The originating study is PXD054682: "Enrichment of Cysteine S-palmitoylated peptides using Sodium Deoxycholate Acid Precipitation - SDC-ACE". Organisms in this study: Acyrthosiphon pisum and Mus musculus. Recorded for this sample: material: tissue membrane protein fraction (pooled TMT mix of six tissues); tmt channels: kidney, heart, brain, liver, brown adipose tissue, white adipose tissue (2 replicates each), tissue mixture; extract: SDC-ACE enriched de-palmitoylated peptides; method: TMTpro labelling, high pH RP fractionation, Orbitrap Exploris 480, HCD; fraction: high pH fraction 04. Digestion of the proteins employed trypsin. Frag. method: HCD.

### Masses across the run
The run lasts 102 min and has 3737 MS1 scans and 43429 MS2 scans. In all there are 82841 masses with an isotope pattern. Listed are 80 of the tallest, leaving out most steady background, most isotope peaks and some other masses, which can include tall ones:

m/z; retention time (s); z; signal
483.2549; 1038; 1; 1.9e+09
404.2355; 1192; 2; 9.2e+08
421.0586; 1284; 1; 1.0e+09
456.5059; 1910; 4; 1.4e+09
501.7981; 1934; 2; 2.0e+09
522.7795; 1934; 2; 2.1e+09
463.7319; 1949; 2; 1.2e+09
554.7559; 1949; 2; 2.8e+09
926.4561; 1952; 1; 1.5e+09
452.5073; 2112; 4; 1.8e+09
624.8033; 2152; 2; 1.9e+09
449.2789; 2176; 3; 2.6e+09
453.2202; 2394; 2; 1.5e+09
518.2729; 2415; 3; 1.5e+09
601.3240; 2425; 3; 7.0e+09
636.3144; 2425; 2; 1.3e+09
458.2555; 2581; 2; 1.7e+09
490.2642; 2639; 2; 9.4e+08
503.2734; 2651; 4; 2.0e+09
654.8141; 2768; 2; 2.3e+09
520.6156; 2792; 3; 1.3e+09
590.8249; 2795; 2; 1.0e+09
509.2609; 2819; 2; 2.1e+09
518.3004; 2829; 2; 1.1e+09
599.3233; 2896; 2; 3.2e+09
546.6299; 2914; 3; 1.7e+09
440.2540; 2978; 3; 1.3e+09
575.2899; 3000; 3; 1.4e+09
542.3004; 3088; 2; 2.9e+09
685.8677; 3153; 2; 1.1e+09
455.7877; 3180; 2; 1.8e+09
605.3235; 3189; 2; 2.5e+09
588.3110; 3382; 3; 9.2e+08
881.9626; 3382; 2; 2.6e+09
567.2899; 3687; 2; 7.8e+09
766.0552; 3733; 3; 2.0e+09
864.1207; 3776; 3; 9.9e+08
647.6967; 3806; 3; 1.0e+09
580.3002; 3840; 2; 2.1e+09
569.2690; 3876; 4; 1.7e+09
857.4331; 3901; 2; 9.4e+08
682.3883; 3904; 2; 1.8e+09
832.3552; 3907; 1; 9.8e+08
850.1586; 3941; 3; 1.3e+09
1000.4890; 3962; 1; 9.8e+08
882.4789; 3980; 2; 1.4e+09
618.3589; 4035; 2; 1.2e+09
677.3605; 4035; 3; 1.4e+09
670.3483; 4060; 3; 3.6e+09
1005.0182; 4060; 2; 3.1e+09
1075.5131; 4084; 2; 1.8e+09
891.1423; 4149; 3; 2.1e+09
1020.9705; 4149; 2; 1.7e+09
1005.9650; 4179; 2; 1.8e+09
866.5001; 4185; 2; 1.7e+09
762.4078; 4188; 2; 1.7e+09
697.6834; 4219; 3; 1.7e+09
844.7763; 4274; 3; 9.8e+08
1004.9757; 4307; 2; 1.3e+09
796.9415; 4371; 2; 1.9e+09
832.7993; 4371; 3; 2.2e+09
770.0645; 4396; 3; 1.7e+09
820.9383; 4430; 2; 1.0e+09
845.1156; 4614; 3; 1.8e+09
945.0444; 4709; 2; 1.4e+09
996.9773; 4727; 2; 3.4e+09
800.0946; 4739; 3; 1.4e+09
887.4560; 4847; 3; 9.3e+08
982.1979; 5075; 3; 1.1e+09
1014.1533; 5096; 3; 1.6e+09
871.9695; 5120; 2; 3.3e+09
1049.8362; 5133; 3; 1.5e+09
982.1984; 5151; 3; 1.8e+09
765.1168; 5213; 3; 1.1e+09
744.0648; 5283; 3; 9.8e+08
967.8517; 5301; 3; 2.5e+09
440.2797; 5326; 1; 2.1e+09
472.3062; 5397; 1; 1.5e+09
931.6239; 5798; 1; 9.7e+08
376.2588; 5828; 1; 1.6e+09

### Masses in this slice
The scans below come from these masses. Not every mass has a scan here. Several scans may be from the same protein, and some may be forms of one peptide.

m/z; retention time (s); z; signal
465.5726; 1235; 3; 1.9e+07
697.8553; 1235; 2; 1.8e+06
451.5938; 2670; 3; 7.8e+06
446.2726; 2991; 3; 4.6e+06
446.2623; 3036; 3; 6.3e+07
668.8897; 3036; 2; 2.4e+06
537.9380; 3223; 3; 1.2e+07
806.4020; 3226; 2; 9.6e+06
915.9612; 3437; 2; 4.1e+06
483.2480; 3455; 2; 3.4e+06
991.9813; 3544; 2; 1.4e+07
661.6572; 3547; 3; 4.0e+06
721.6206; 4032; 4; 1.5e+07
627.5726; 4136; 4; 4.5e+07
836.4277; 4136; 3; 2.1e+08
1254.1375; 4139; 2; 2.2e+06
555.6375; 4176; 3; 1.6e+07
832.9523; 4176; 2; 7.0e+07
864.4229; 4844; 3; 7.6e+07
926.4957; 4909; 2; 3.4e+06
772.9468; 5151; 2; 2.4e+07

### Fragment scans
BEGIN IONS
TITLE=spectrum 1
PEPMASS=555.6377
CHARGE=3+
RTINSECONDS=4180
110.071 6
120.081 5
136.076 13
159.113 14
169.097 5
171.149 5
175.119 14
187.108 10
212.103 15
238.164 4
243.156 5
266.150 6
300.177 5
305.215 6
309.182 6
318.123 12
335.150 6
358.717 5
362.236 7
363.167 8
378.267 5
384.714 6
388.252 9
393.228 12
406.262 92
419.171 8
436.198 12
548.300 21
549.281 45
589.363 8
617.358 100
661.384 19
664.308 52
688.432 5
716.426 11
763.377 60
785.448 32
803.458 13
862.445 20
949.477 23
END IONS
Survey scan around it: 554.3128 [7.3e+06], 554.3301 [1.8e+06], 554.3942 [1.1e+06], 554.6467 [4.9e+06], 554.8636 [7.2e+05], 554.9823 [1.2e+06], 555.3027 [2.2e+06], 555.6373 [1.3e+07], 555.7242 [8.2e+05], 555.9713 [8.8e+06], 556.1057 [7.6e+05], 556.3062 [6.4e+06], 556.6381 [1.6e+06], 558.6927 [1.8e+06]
Annotation: 175.119 [y1], 335.150 [y2], 436.198 [y3], 549.281 [y4], 664.308 [y5], 763.377 [y6], 862.445 [y7], 949.477 [y8], 406.262 [b1], 617.358 [b3], 716.426 [b4], 803.458 [b5], 318.123 [y2-NH3], 419.171 [y3-NH3], 785.448 [b5-H2O], 378.267 [a1], 589.363 [a3], 688.432 [a4], 159.113 [int VS-CO], 169.097 [int VS-H2O], 187.108 [int VS], 212.103 [int PN], 305.215 [intact tag]
Best hit: [+304.2071]-TPNVSVVDLTC[+57.0215]R
Certainty: 99%
From: Glyceraldehyde-3-phosphate dehydrogenase (Gapdh, P16858) (or a close relative)

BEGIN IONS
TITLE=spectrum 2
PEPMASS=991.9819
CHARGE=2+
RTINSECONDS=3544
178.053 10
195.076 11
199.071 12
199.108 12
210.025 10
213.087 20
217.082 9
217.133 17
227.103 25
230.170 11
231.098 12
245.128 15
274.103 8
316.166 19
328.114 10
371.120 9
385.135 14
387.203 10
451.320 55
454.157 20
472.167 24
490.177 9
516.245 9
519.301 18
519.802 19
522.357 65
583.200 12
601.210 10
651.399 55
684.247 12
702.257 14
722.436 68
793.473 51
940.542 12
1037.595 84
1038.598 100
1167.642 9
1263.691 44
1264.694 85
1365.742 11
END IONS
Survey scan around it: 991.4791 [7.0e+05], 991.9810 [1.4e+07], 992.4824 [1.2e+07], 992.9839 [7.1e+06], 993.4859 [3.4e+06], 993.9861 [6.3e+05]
Annotation: 451.320 [y1], 522.357 [y2], 651.399 [y3], 722.436 [y4], 793.473 [y5], 940.542 [y6], 1037.595 [y7], 1263.691 [y9], 231.098 [b2], 490.177 [b5], 213.087 [b2-H2O], 328.114 [b3-H2O], 385.135 [b4-H2O], 472.167 [b5-H2O], 601.210 [b6-H2O], 702.257 [b7-H2O], 199.071 [int TD-H2O], 199.108 [int TP], 217.082 [int TD], 217.133 [int PF-CO], 227.103 [int PE], 245.128 [int PF], 274.103 [int TDG], 316.166 [int PFA], 387.203 [int PFAA], 516.245 [int PFAAE], 1038.598 [y7 isotope]
Best hit: ETDGSETPEPFAAEAK[+304.2071]
Certainty: 99%
From: Staphylococcal nuclease domain-containing protein 1 (Snd1, Q78PY7)

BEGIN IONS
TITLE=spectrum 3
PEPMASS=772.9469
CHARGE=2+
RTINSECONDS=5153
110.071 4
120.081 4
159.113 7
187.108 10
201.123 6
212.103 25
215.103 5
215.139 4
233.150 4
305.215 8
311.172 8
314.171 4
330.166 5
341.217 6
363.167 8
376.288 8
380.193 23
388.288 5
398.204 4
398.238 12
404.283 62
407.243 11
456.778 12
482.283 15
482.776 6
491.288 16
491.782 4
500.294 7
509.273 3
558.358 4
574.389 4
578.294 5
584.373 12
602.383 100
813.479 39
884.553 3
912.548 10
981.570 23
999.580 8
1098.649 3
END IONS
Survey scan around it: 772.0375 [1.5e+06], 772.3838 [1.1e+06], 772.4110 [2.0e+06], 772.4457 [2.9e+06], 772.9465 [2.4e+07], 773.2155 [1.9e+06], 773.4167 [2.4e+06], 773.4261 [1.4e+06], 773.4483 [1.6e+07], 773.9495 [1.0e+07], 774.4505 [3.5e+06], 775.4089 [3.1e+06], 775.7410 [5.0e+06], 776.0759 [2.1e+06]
Annotation: 233.150 [y2], 404.283 [b1], 602.383 [b3], 813.479 [b5], 912.548 [b6], 999.580 [b7], 1098.649 [b8], 215.139 [y2-H2O], 330.166 [y3-H2O], 584.373 [b3-H2O], 981.570 [b7-H2O], 376.288 [a1], 574.389 [a3], 884.553 [a6], 159.113 [int VS-CO], 187.108 [int VS], 212.103 [int PN], 215.103 [int VD], 311.172 [int PNV], 314.171 [int VVD], 398.204 [int PNVS], 509.273 [int PTPNV], 305.215 [intact tag]
Best hit: [+304.2071]-VPTPNVSVVDLT
Certainty: 99%
From: Glyceraldehyde-3-phosphate dehydrogenase (Gapdh, P16858) (or a close relative)

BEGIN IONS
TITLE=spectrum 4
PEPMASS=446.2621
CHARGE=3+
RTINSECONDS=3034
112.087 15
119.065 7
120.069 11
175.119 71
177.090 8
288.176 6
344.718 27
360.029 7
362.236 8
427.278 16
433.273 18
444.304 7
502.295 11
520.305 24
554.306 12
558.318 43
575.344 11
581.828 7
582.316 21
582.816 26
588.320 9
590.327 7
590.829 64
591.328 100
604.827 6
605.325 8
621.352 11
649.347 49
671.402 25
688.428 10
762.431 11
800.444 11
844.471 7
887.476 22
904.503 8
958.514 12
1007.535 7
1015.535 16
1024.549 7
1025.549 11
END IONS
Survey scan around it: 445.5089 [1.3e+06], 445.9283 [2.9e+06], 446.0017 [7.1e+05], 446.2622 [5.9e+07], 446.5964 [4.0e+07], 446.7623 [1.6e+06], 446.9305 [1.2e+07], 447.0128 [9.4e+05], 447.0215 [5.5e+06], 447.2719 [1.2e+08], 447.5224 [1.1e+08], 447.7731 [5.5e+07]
Annotation: 175.119 [y1], 444.304 [y3], 575.344 [y4], 288.176 [y4^2], 688.428 [y5], 344.718 [y5^2], 904.503 [y7], 362.236 [b1], 433.273 [b2], 520.305 [b3], 649.347 [b4], 762.431 [b5], 581.828 [b8^2], 427.278 [y3-NH3], 558.318 [y4-NH3], 671.402 [y5-NH3], 800.444 [y6-NH3], 887.476 [y7-NH3], 958.514 [y8-NH3], 502.295 [b3-H2O], 621.352 [a4], 112.087 [Imm-R-NH3]
Best hit: [+304.2071]-GASEIMLRR
Certainty: 99%
From: Plasma membrane calcium-transporting ATPase 4 (Atp2b4, Q6Q477)

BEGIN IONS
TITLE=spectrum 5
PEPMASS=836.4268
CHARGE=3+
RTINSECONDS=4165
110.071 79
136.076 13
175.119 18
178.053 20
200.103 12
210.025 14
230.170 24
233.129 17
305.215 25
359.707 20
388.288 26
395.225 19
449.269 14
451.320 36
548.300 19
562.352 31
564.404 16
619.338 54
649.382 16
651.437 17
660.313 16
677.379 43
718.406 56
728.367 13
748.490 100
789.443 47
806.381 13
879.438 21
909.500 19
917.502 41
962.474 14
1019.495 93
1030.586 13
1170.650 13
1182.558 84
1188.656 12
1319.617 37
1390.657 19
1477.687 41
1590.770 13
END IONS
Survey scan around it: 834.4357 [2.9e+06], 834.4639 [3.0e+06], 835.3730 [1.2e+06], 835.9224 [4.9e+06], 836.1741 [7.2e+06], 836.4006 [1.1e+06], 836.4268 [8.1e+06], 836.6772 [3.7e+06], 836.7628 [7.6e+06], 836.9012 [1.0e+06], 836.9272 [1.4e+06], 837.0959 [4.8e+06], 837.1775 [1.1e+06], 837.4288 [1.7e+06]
Annotation: 175.119 [y1], 806.381 [y6], 962.474 [y8], 1019.495 [y9], 1182.558 [y10], 1319.617 [y11], 660.313 [y11^2], 1390.657 [y12], 1477.687 [y13], 1590.770 [y14], 548.300 [b3], 619.338 [b4], 718.406 [b5], 789.443 [b6], 917.502 [b7], 1030.586 [b8], 1188.656 [b10], 1170.650 [b10-H2O], 200.103 [int AQ], 110.071 [Imm-H], 136.076 [Imm-Y], 305.215 [intact tag]
Best hit: [+304.2071]-GADAVAQISAHYGGVQEIC[+57.0215]TR
Certainty: 99%
From: Plasma membrane calcium-transporting ATPase 4 (Atp2b4, Q6Q477)

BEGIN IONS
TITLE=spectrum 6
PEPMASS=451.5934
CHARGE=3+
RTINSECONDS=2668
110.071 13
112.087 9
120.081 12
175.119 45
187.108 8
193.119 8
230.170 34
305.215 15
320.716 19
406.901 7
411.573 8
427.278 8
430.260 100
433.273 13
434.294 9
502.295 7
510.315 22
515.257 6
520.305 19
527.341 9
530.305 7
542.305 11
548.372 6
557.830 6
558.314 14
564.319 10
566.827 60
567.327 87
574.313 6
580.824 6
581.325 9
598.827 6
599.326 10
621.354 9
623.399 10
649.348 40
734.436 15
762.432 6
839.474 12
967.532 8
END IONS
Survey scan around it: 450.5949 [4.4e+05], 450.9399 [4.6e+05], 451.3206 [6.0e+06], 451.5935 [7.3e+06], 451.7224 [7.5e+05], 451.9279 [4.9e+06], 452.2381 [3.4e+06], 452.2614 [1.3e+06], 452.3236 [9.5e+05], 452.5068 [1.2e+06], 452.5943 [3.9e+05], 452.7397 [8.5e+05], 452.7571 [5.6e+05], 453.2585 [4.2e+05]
Compared with scan 4, this peptide measures about 15.99 Da heavier. Recurring here: scan 4's b2, b3, b4, b5 and y1.
Annotation: 175.119 [y1], 433.273 [b2], 520.305 [b3], 649.348 [b4], 762.432 [b5], 427.278 [y3-NH3], 527.341 [y4-CH4SO], 574.313 [y4-NH3], 502.295 [b3-H2O], 580.824 [b8-H2O^2], 621.354 [a4], 734.436 [a5], 430.260 [prec-CH4SO^3], 112.087 [Imm-R-NH3], 305.215 [intact tag], 581.325 [b8-H2O^2 isotope]
Best hit: [+304.2071]-GASEIM[+15.9949]LRR
Certainty: 99%
From: Plasma membrane calcium-transporting ATPase 4 (Atp2b4, Q6Q477)

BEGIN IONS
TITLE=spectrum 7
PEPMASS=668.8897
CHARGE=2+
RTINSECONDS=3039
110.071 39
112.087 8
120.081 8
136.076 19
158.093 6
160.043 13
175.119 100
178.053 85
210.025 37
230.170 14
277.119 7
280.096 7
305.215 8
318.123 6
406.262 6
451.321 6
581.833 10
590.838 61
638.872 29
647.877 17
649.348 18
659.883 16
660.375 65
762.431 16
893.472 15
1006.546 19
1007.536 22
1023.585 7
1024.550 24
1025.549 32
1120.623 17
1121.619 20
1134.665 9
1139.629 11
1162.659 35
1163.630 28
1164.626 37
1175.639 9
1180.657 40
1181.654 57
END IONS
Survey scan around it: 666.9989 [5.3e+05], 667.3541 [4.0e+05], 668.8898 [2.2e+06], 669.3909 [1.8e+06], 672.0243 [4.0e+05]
Same neutral mass as scan 4, at another charge and at about the same time. Shared peaks include scan 4's b4, b5, b8^2 and y1.
Annotation: 175.119 [y1], 649.348 [b4], 762.431 [b5], 893.472 [b6], 1162.659 [b8], 581.833 [b8^2], 158.093 [y1-NH3], 1134.665 [a8], 659.883 [prec-H2O^2], 660.375 [prec-NH3^2], 112.087 [Imm-R-NH3], 305.215 [intact tag]
Best hit: [+304.2071]-GASEIMLRR
Certainty: 99%
From: Plasma membrane calcium-transporting ATPase 4 (Atp2b4, Q6Q477)

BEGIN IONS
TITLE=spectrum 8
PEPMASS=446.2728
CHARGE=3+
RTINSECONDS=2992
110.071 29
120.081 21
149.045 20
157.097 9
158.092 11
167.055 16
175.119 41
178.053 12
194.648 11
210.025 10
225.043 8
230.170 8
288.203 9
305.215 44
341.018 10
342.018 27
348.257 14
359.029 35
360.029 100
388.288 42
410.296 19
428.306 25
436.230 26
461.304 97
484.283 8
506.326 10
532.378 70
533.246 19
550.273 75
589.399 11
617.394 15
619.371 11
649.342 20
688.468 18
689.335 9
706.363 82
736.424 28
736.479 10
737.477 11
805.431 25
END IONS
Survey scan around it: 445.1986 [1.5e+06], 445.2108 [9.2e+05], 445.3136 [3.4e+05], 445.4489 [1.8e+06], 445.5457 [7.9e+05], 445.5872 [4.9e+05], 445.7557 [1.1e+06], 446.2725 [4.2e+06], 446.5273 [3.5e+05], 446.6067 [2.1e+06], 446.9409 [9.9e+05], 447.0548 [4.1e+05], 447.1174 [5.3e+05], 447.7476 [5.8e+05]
Annotation: 175.119 [y1], 436.230 [y4], 550.273 [y5], 649.342 [y6], 706.363 [y7], 805.431 [y8], 619.371 [y9^2], 532.378 [b2], 688.468 [b4], 158.092 [y1-NH3], 533.246 [y5-NH3], 689.335 [y7-NH3], 157.097 [int VG], 589.399 [int K[+304.2071]VG], 120.081 [Imm-F], 305.215 [intact tag]
Best hit: VK[+304.2071]VGVNGFGR
Certainty: 99%
From: Glyceraldehyde-3-phosphate dehydrogenase (Gapdh, P16858)

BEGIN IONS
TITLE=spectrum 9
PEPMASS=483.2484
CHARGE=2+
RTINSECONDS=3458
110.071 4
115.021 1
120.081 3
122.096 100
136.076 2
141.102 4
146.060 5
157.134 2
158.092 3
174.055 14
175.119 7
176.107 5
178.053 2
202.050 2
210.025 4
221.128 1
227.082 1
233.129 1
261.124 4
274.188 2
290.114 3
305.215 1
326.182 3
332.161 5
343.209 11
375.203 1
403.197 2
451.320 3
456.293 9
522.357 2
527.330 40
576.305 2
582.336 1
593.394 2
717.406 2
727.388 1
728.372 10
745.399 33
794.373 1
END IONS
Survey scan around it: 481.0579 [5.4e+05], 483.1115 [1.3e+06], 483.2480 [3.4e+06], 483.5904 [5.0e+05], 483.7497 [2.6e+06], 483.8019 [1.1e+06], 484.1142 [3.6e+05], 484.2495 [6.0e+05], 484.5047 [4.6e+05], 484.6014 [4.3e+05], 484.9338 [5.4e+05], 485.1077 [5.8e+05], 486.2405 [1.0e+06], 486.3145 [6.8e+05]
Annotation: nothing assigned
Best hit: none found

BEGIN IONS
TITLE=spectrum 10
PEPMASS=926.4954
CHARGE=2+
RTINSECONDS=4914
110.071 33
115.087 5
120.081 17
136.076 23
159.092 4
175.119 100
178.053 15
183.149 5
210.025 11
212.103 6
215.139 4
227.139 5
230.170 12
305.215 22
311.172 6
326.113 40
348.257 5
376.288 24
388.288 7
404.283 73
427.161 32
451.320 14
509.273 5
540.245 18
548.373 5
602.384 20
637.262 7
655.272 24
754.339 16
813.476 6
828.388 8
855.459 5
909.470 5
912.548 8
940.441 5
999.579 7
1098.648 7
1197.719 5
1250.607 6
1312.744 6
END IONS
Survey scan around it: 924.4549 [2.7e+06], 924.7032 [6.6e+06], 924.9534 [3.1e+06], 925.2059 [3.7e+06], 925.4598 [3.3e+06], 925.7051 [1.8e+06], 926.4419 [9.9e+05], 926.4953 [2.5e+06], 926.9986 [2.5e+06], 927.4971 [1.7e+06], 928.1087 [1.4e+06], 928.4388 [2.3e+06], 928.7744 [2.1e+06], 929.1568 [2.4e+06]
Against scan 3, the neutral mass is about 307.10 Da heavier. Recurring here: scan 3's b1, b3, b5, b6, b7 and b8. Shifted by that mass: scan 3's y2 to 540.245 (y4 here).
Annotation: 175.119 [y1], 326.113 [y2], 427.161 [y3], 540.245 [y4], 655.272 [y5], 754.339 [y6], 940.441 [y8], 1250.607 [y11], 404.283 [b1], 602.384 [b3], 813.476 [b5], 912.548 [b6], 999.579 [b7], 1098.648 [b8], 1197.719 [b9], 1312.744 [b10], 637.262 [y5-H2O], 376.288 [a1], 212.103 [int PN], 215.139 [int LT], 311.172 [int PNV], 509.273 [int PTPNV], 305.215 [intact tag]
Best hit: [+304.2071]-VPTPNVSVVDLTC[+47.9847]R
Certainty: 90%
From: Glyceraldehyde-3-phosphate dehydrogenase (Gapdh, P16858) (or a close relative)

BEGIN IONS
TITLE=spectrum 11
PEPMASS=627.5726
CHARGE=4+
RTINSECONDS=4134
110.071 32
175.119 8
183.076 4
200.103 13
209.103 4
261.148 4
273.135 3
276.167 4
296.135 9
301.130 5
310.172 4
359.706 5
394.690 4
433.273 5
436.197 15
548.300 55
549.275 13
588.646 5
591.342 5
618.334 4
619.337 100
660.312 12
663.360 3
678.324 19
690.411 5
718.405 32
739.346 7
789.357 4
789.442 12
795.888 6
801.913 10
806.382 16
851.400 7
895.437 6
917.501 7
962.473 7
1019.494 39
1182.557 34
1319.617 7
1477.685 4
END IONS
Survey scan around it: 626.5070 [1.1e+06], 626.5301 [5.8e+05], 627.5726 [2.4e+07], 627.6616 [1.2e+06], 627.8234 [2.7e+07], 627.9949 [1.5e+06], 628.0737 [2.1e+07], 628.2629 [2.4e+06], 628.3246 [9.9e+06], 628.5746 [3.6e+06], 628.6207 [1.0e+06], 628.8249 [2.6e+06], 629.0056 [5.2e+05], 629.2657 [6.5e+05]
The same neutral mass as scan 5, in a different charge state. The peaks in common include scan 5's y1, y6, y8, y9, y10, y11, y11^2 and y13.
Annotation: 175.119 [y1], 276.167 [y2], 436.197 [y3], 678.324 [y5], 806.382 [y6], 962.473 [y8], 1019.494 [y9], 1182.557 [y10], 1319.617 [y11], 660.312 [y11^2], 1477.685 [y13], 739.346 [y13^2], 795.888 [y14^2], 895.437 [y16^2], 433.273 [b2], 548.300 [b3], 619.337 [b4], 718.405 [b5], 789.442 [b6], 917.501 [b7], 663.360 [b11^2], 801.913 [b14^2], 789.357 [y6-NH3], 394.690 [y6-H2O^2], 851.400 [y15-NH3^2], 591.342 [a4], 690.411 [a5], 200.103 [int AQ], 209.103 [int AH], 273.135 [int HY-CO], 296.135 [int SAH], 301.130 [int HY], 110.071 [Imm-H]
Best hit: [+304.2071]-GADAVAQISAHYGGVQEIC[+57.0215]TR
Certainty: 99%
From: Plasma membrane calcium-transporting ATPase 4 (Atp2b4, Q6Q477)

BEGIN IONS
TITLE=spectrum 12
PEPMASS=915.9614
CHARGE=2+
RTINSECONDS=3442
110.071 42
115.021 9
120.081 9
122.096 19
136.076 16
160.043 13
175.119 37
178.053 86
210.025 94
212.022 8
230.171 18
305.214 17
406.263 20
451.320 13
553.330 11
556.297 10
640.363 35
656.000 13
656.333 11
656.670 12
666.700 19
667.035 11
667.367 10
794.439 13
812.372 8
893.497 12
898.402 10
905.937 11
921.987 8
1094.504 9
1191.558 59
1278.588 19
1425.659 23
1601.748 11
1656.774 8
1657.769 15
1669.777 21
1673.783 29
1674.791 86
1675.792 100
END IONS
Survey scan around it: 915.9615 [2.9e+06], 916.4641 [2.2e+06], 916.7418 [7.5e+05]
Annotation: 175.119 [y1], 812.372 [y6], 1094.504 [y9], 1191.558 [y10], 1278.588 [y11], 1425.659 [y12], 406.263 [b1], 553.330 [b2], 640.363 [b3], 794.439 [b5], 120.081 [Imm-F], 136.076 [Imm-Y], 305.214 [intact tag]
Best hit: [+304.2071]-TFSPGPQSQYVC[+57.0215]R
Certainty: 99%
From: Protein KIBRA (Wwc1, Q5SXA9)

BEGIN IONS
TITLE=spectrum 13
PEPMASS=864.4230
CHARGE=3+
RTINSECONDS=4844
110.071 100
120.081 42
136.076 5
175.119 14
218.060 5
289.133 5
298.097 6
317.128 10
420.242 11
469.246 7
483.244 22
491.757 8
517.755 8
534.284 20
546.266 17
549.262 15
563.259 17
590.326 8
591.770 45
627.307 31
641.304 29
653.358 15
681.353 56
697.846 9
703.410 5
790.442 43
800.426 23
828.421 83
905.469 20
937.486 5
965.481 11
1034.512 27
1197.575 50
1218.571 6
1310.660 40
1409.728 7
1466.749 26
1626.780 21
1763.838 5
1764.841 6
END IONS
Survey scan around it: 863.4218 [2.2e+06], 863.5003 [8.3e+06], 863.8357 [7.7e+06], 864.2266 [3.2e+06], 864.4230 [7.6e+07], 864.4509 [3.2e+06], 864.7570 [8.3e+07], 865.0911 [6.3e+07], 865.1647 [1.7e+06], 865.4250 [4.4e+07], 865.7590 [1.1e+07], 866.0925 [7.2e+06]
Annotation: 175.119 [y1], 590.326 [y5], 703.410 [y6], 790.442 [y7], 905.469 [y8], 1034.512 [y9], 517.755 [y9^2], 1197.575 [y10], 1310.660 [y11], 1409.728 [y12], 1466.749 [y13], 1626.780 [y14], 1763.838 [y15], 420.242 [b1], 534.284 [b2], 681.353 [b3], 828.421 [b4], 965.481 [b5], 483.244 [b5^2], 563.259 [b6^2], 591.770 [b7^2], 641.304 [b8^2], 697.846 [b9^2], 653.358 [a3], 800.426 [a4], 937.486 [a5], 218.060 [int C[+57.0215]G], 298.097 [int HC[+57.0215]], 317.128 [int C[+57.0215]GV], 110.071 [Imm-H], 120.081 [Imm-F], 136.076 [Imm-Y], 1764.841 [y15 isotope]
Best hit: [+304.2071]-DNFFHC[+57.0215]GVLYEDSLSSQIR
Certainty: 99%
From: Integral membrane protein 2C (Itm2c, Q91VK4)

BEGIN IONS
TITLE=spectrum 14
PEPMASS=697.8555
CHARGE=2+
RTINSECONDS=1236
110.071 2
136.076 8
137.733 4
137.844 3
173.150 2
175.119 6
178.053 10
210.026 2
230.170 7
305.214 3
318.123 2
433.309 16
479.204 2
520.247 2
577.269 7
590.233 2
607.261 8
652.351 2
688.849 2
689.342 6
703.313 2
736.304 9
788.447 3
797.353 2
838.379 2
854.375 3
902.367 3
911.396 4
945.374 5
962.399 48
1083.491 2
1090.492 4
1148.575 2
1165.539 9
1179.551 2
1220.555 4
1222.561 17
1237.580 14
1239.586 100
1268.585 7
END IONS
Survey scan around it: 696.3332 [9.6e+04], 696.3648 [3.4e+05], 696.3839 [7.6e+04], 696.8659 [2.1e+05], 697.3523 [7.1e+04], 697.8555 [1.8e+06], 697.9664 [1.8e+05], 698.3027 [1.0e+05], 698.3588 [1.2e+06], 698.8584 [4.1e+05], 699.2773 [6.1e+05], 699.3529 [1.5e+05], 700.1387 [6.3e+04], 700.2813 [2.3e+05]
Annotation: 175.119 [y1], 479.204 [y4], 607.261 [y5], 736.304 [y6], 962.399 [y8], 433.309 [b1], 788.447 [b4], 318.123 [y2-NH3], 590.233 [y5-NH3], 945.374 [y8-NH3], 688.849 [prec-H2O^2], 689.342 [prec-NH3^2], 305.214 [intact tag]
Best hit: [+304.2071]-KPEEQGSC[+57.0215]R
Certainty: 75%
Alternative assignments: K[+304.2071]PEEQGSC[+57.0215]R (prob. 20%)
Same sequence; the site is what is uncertain.
From: Ectonucleotide pyrophosphatase/phosphodiesterase family member 3 (Enpp3, Q6DYE8)

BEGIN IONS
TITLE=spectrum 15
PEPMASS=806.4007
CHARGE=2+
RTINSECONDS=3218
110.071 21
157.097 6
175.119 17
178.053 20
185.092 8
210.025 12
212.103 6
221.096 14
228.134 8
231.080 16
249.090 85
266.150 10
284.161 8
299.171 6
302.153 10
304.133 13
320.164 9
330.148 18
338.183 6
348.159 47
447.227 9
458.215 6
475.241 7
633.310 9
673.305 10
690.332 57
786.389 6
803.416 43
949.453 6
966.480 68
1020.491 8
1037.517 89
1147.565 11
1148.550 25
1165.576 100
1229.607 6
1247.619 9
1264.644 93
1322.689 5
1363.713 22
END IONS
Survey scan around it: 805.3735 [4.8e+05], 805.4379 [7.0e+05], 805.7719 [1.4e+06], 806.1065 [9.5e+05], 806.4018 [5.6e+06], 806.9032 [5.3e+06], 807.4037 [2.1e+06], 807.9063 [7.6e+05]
Annotation: 175.119 [y1], 338.183 [y2], 475.241 [y3], 633.310 [y5], 690.332 [y6], 803.416 [y7], 966.480 [y8], 1037.517 [y9], 1165.576 [y10], 1264.644 [y11], 1363.713 [y12], 249.090 [b2], 348.159 [b3], 447.227 [b4], 458.215 [y3-NH3], 673.305 [y6-NH3], 786.389 [y7-NH3], 949.453 [y8-NH3], 1020.491 [y9-NH3], 1147.565 [y10-H2O], 1148.550 [y10-NH3], 1247.619 [y11-NH3], 185.092 [b2-CH4SO], 231.080 [b2-H2O], 284.161 [b3-CH4SO], 330.148 [b3-H2O], 221.096 [a2], 320.164 [a3], 228.134 [int VQ], 299.171 [int VQA], 110.071 [Imm-H]
Best hit: M[+15.9949]TVVQAYIGGTHYR
Certainty: 99%
From: Plasma membrane calcium-transporting ATPase 4 (Atp2b4, Q6Q477)

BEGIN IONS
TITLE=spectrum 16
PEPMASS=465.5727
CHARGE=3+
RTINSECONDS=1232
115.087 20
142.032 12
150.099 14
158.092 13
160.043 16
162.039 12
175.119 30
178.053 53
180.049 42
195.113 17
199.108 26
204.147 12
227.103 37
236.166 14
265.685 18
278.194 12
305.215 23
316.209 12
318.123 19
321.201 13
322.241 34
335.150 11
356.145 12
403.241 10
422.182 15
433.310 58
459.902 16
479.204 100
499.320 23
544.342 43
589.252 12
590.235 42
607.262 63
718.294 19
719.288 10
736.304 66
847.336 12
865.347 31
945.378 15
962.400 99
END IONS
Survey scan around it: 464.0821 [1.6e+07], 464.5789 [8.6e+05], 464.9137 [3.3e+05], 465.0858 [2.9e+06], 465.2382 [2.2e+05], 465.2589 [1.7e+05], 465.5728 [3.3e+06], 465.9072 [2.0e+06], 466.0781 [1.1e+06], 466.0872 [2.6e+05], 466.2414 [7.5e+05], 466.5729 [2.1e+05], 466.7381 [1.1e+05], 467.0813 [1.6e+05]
Annotation: 175.119 [y1], 335.150 [y2], 422.182 [y3], 479.204 [y4], 607.262 [y5], 736.304 [y6], 865.347 [y7], 962.400 [y8], 433.310 [b1], 265.685 [b2^2], 158.092 [y1-NH3], 318.123 [y2-NH3], 589.252 [y5-H2O], 590.235 [y5-NH3], 718.294 [y6-H2O], 847.336 [y7-H2O], 945.378 [y8-NH3], 321.201 [b3-H2O^2], 459.902 [prec-NH3^3], 199.108 [int PE-CO], 227.103 [int PE], 356.145 [int PEE], 305.215 [intact tag]
Best hit: [+304.2071]-KPEEQGSC[+57.0215]R
Certainty: 99%
From: Ectonucleotide pyrophosphatase/phosphodiesterase family member 3 (Enpp3, Q6DYE8)

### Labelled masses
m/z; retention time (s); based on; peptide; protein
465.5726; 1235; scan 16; [+304.2071]-KPEEQGSC[+57.0215]R; Enpp3
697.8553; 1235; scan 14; [+304.2071]-KPEEQGSC[+57.0215]R (site uncertain); Enpp3
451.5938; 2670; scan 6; [+304.2071]-GASEIM[+15.9949]LRR; Atp2b4
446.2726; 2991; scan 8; VK[+304.2071]VGVNGFGR; Gapdh
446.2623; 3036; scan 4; [+304.2071]-GASEIMLRR; Atp2b4
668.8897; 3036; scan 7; [+304.2071]-GASEIMLRR; Atp2b4
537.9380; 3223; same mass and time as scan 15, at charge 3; M[+15.9949]TVVQAYIGGTHYR; Atp2b4
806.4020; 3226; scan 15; M[+15.9949]TVVQAYIGGTHYR; Atp2b4
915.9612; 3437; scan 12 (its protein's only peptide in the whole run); [+304.2071]-TFSPGPQSQYVC[+57.0215]R; Wwc1 (rests on one peptide)
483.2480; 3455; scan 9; unknown; -
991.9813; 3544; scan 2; ETDGSETPEPFAAEAK[+304.2071]; Snd1
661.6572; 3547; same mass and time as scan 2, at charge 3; ETDGSETPEPFAAEAK[+304.2071]; Snd1
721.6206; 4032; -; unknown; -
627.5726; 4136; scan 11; [+304.2071]-GADAVAQISAHYGGVQEIC[+57.0215]TR; Atp2b4
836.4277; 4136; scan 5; [+304.2071]-GADAVAQISAHYGGVQEIC[+57.0215]TR; Atp2b4
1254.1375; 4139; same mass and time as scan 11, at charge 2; [+304.2071]-GADAVAQISAHYGGVQEIC[+57.0215]TR; Atp2b4
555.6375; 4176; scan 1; [+304.2071]-TPNVSVVDLTC[+57.0215]R; Gapdh (or a close relative)
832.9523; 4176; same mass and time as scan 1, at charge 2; [+304.2071]-TPNVSVVDLTC[+57.0215]R; Gapdh (or a close relative)
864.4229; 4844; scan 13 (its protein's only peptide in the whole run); [+304.2071]-DNFFHC[+57.0215]GVLYEDSLSSQIR; Itm2c (rests on one peptide)
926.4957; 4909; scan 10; [+304.2071]-VPTPNVSVVDLTC[+47.9847]R; Gapdh (or a close relative)
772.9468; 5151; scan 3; [+304.2071]-VPTPNVSVVDLT; Gapdh (or a close relative)

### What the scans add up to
- Scans 1, 3, 8 and 10: 4 peptides of Glyceraldehyde-3-phosphate dehydrogenase (Gapdh, P16858). These scans cover residues 2-11 and 233-246 of its 333 residues. 3 of the peptides could also come from a close relative.
- Scans 4, 5, 6, 7, 11 and 15: 3 peptides of Plasma membrane calcium-transporting ATPase 4 (Atp2b4, Q6Q477). These scans cover residues 37-57, 476-489 and 593-601 of its 1205 residues.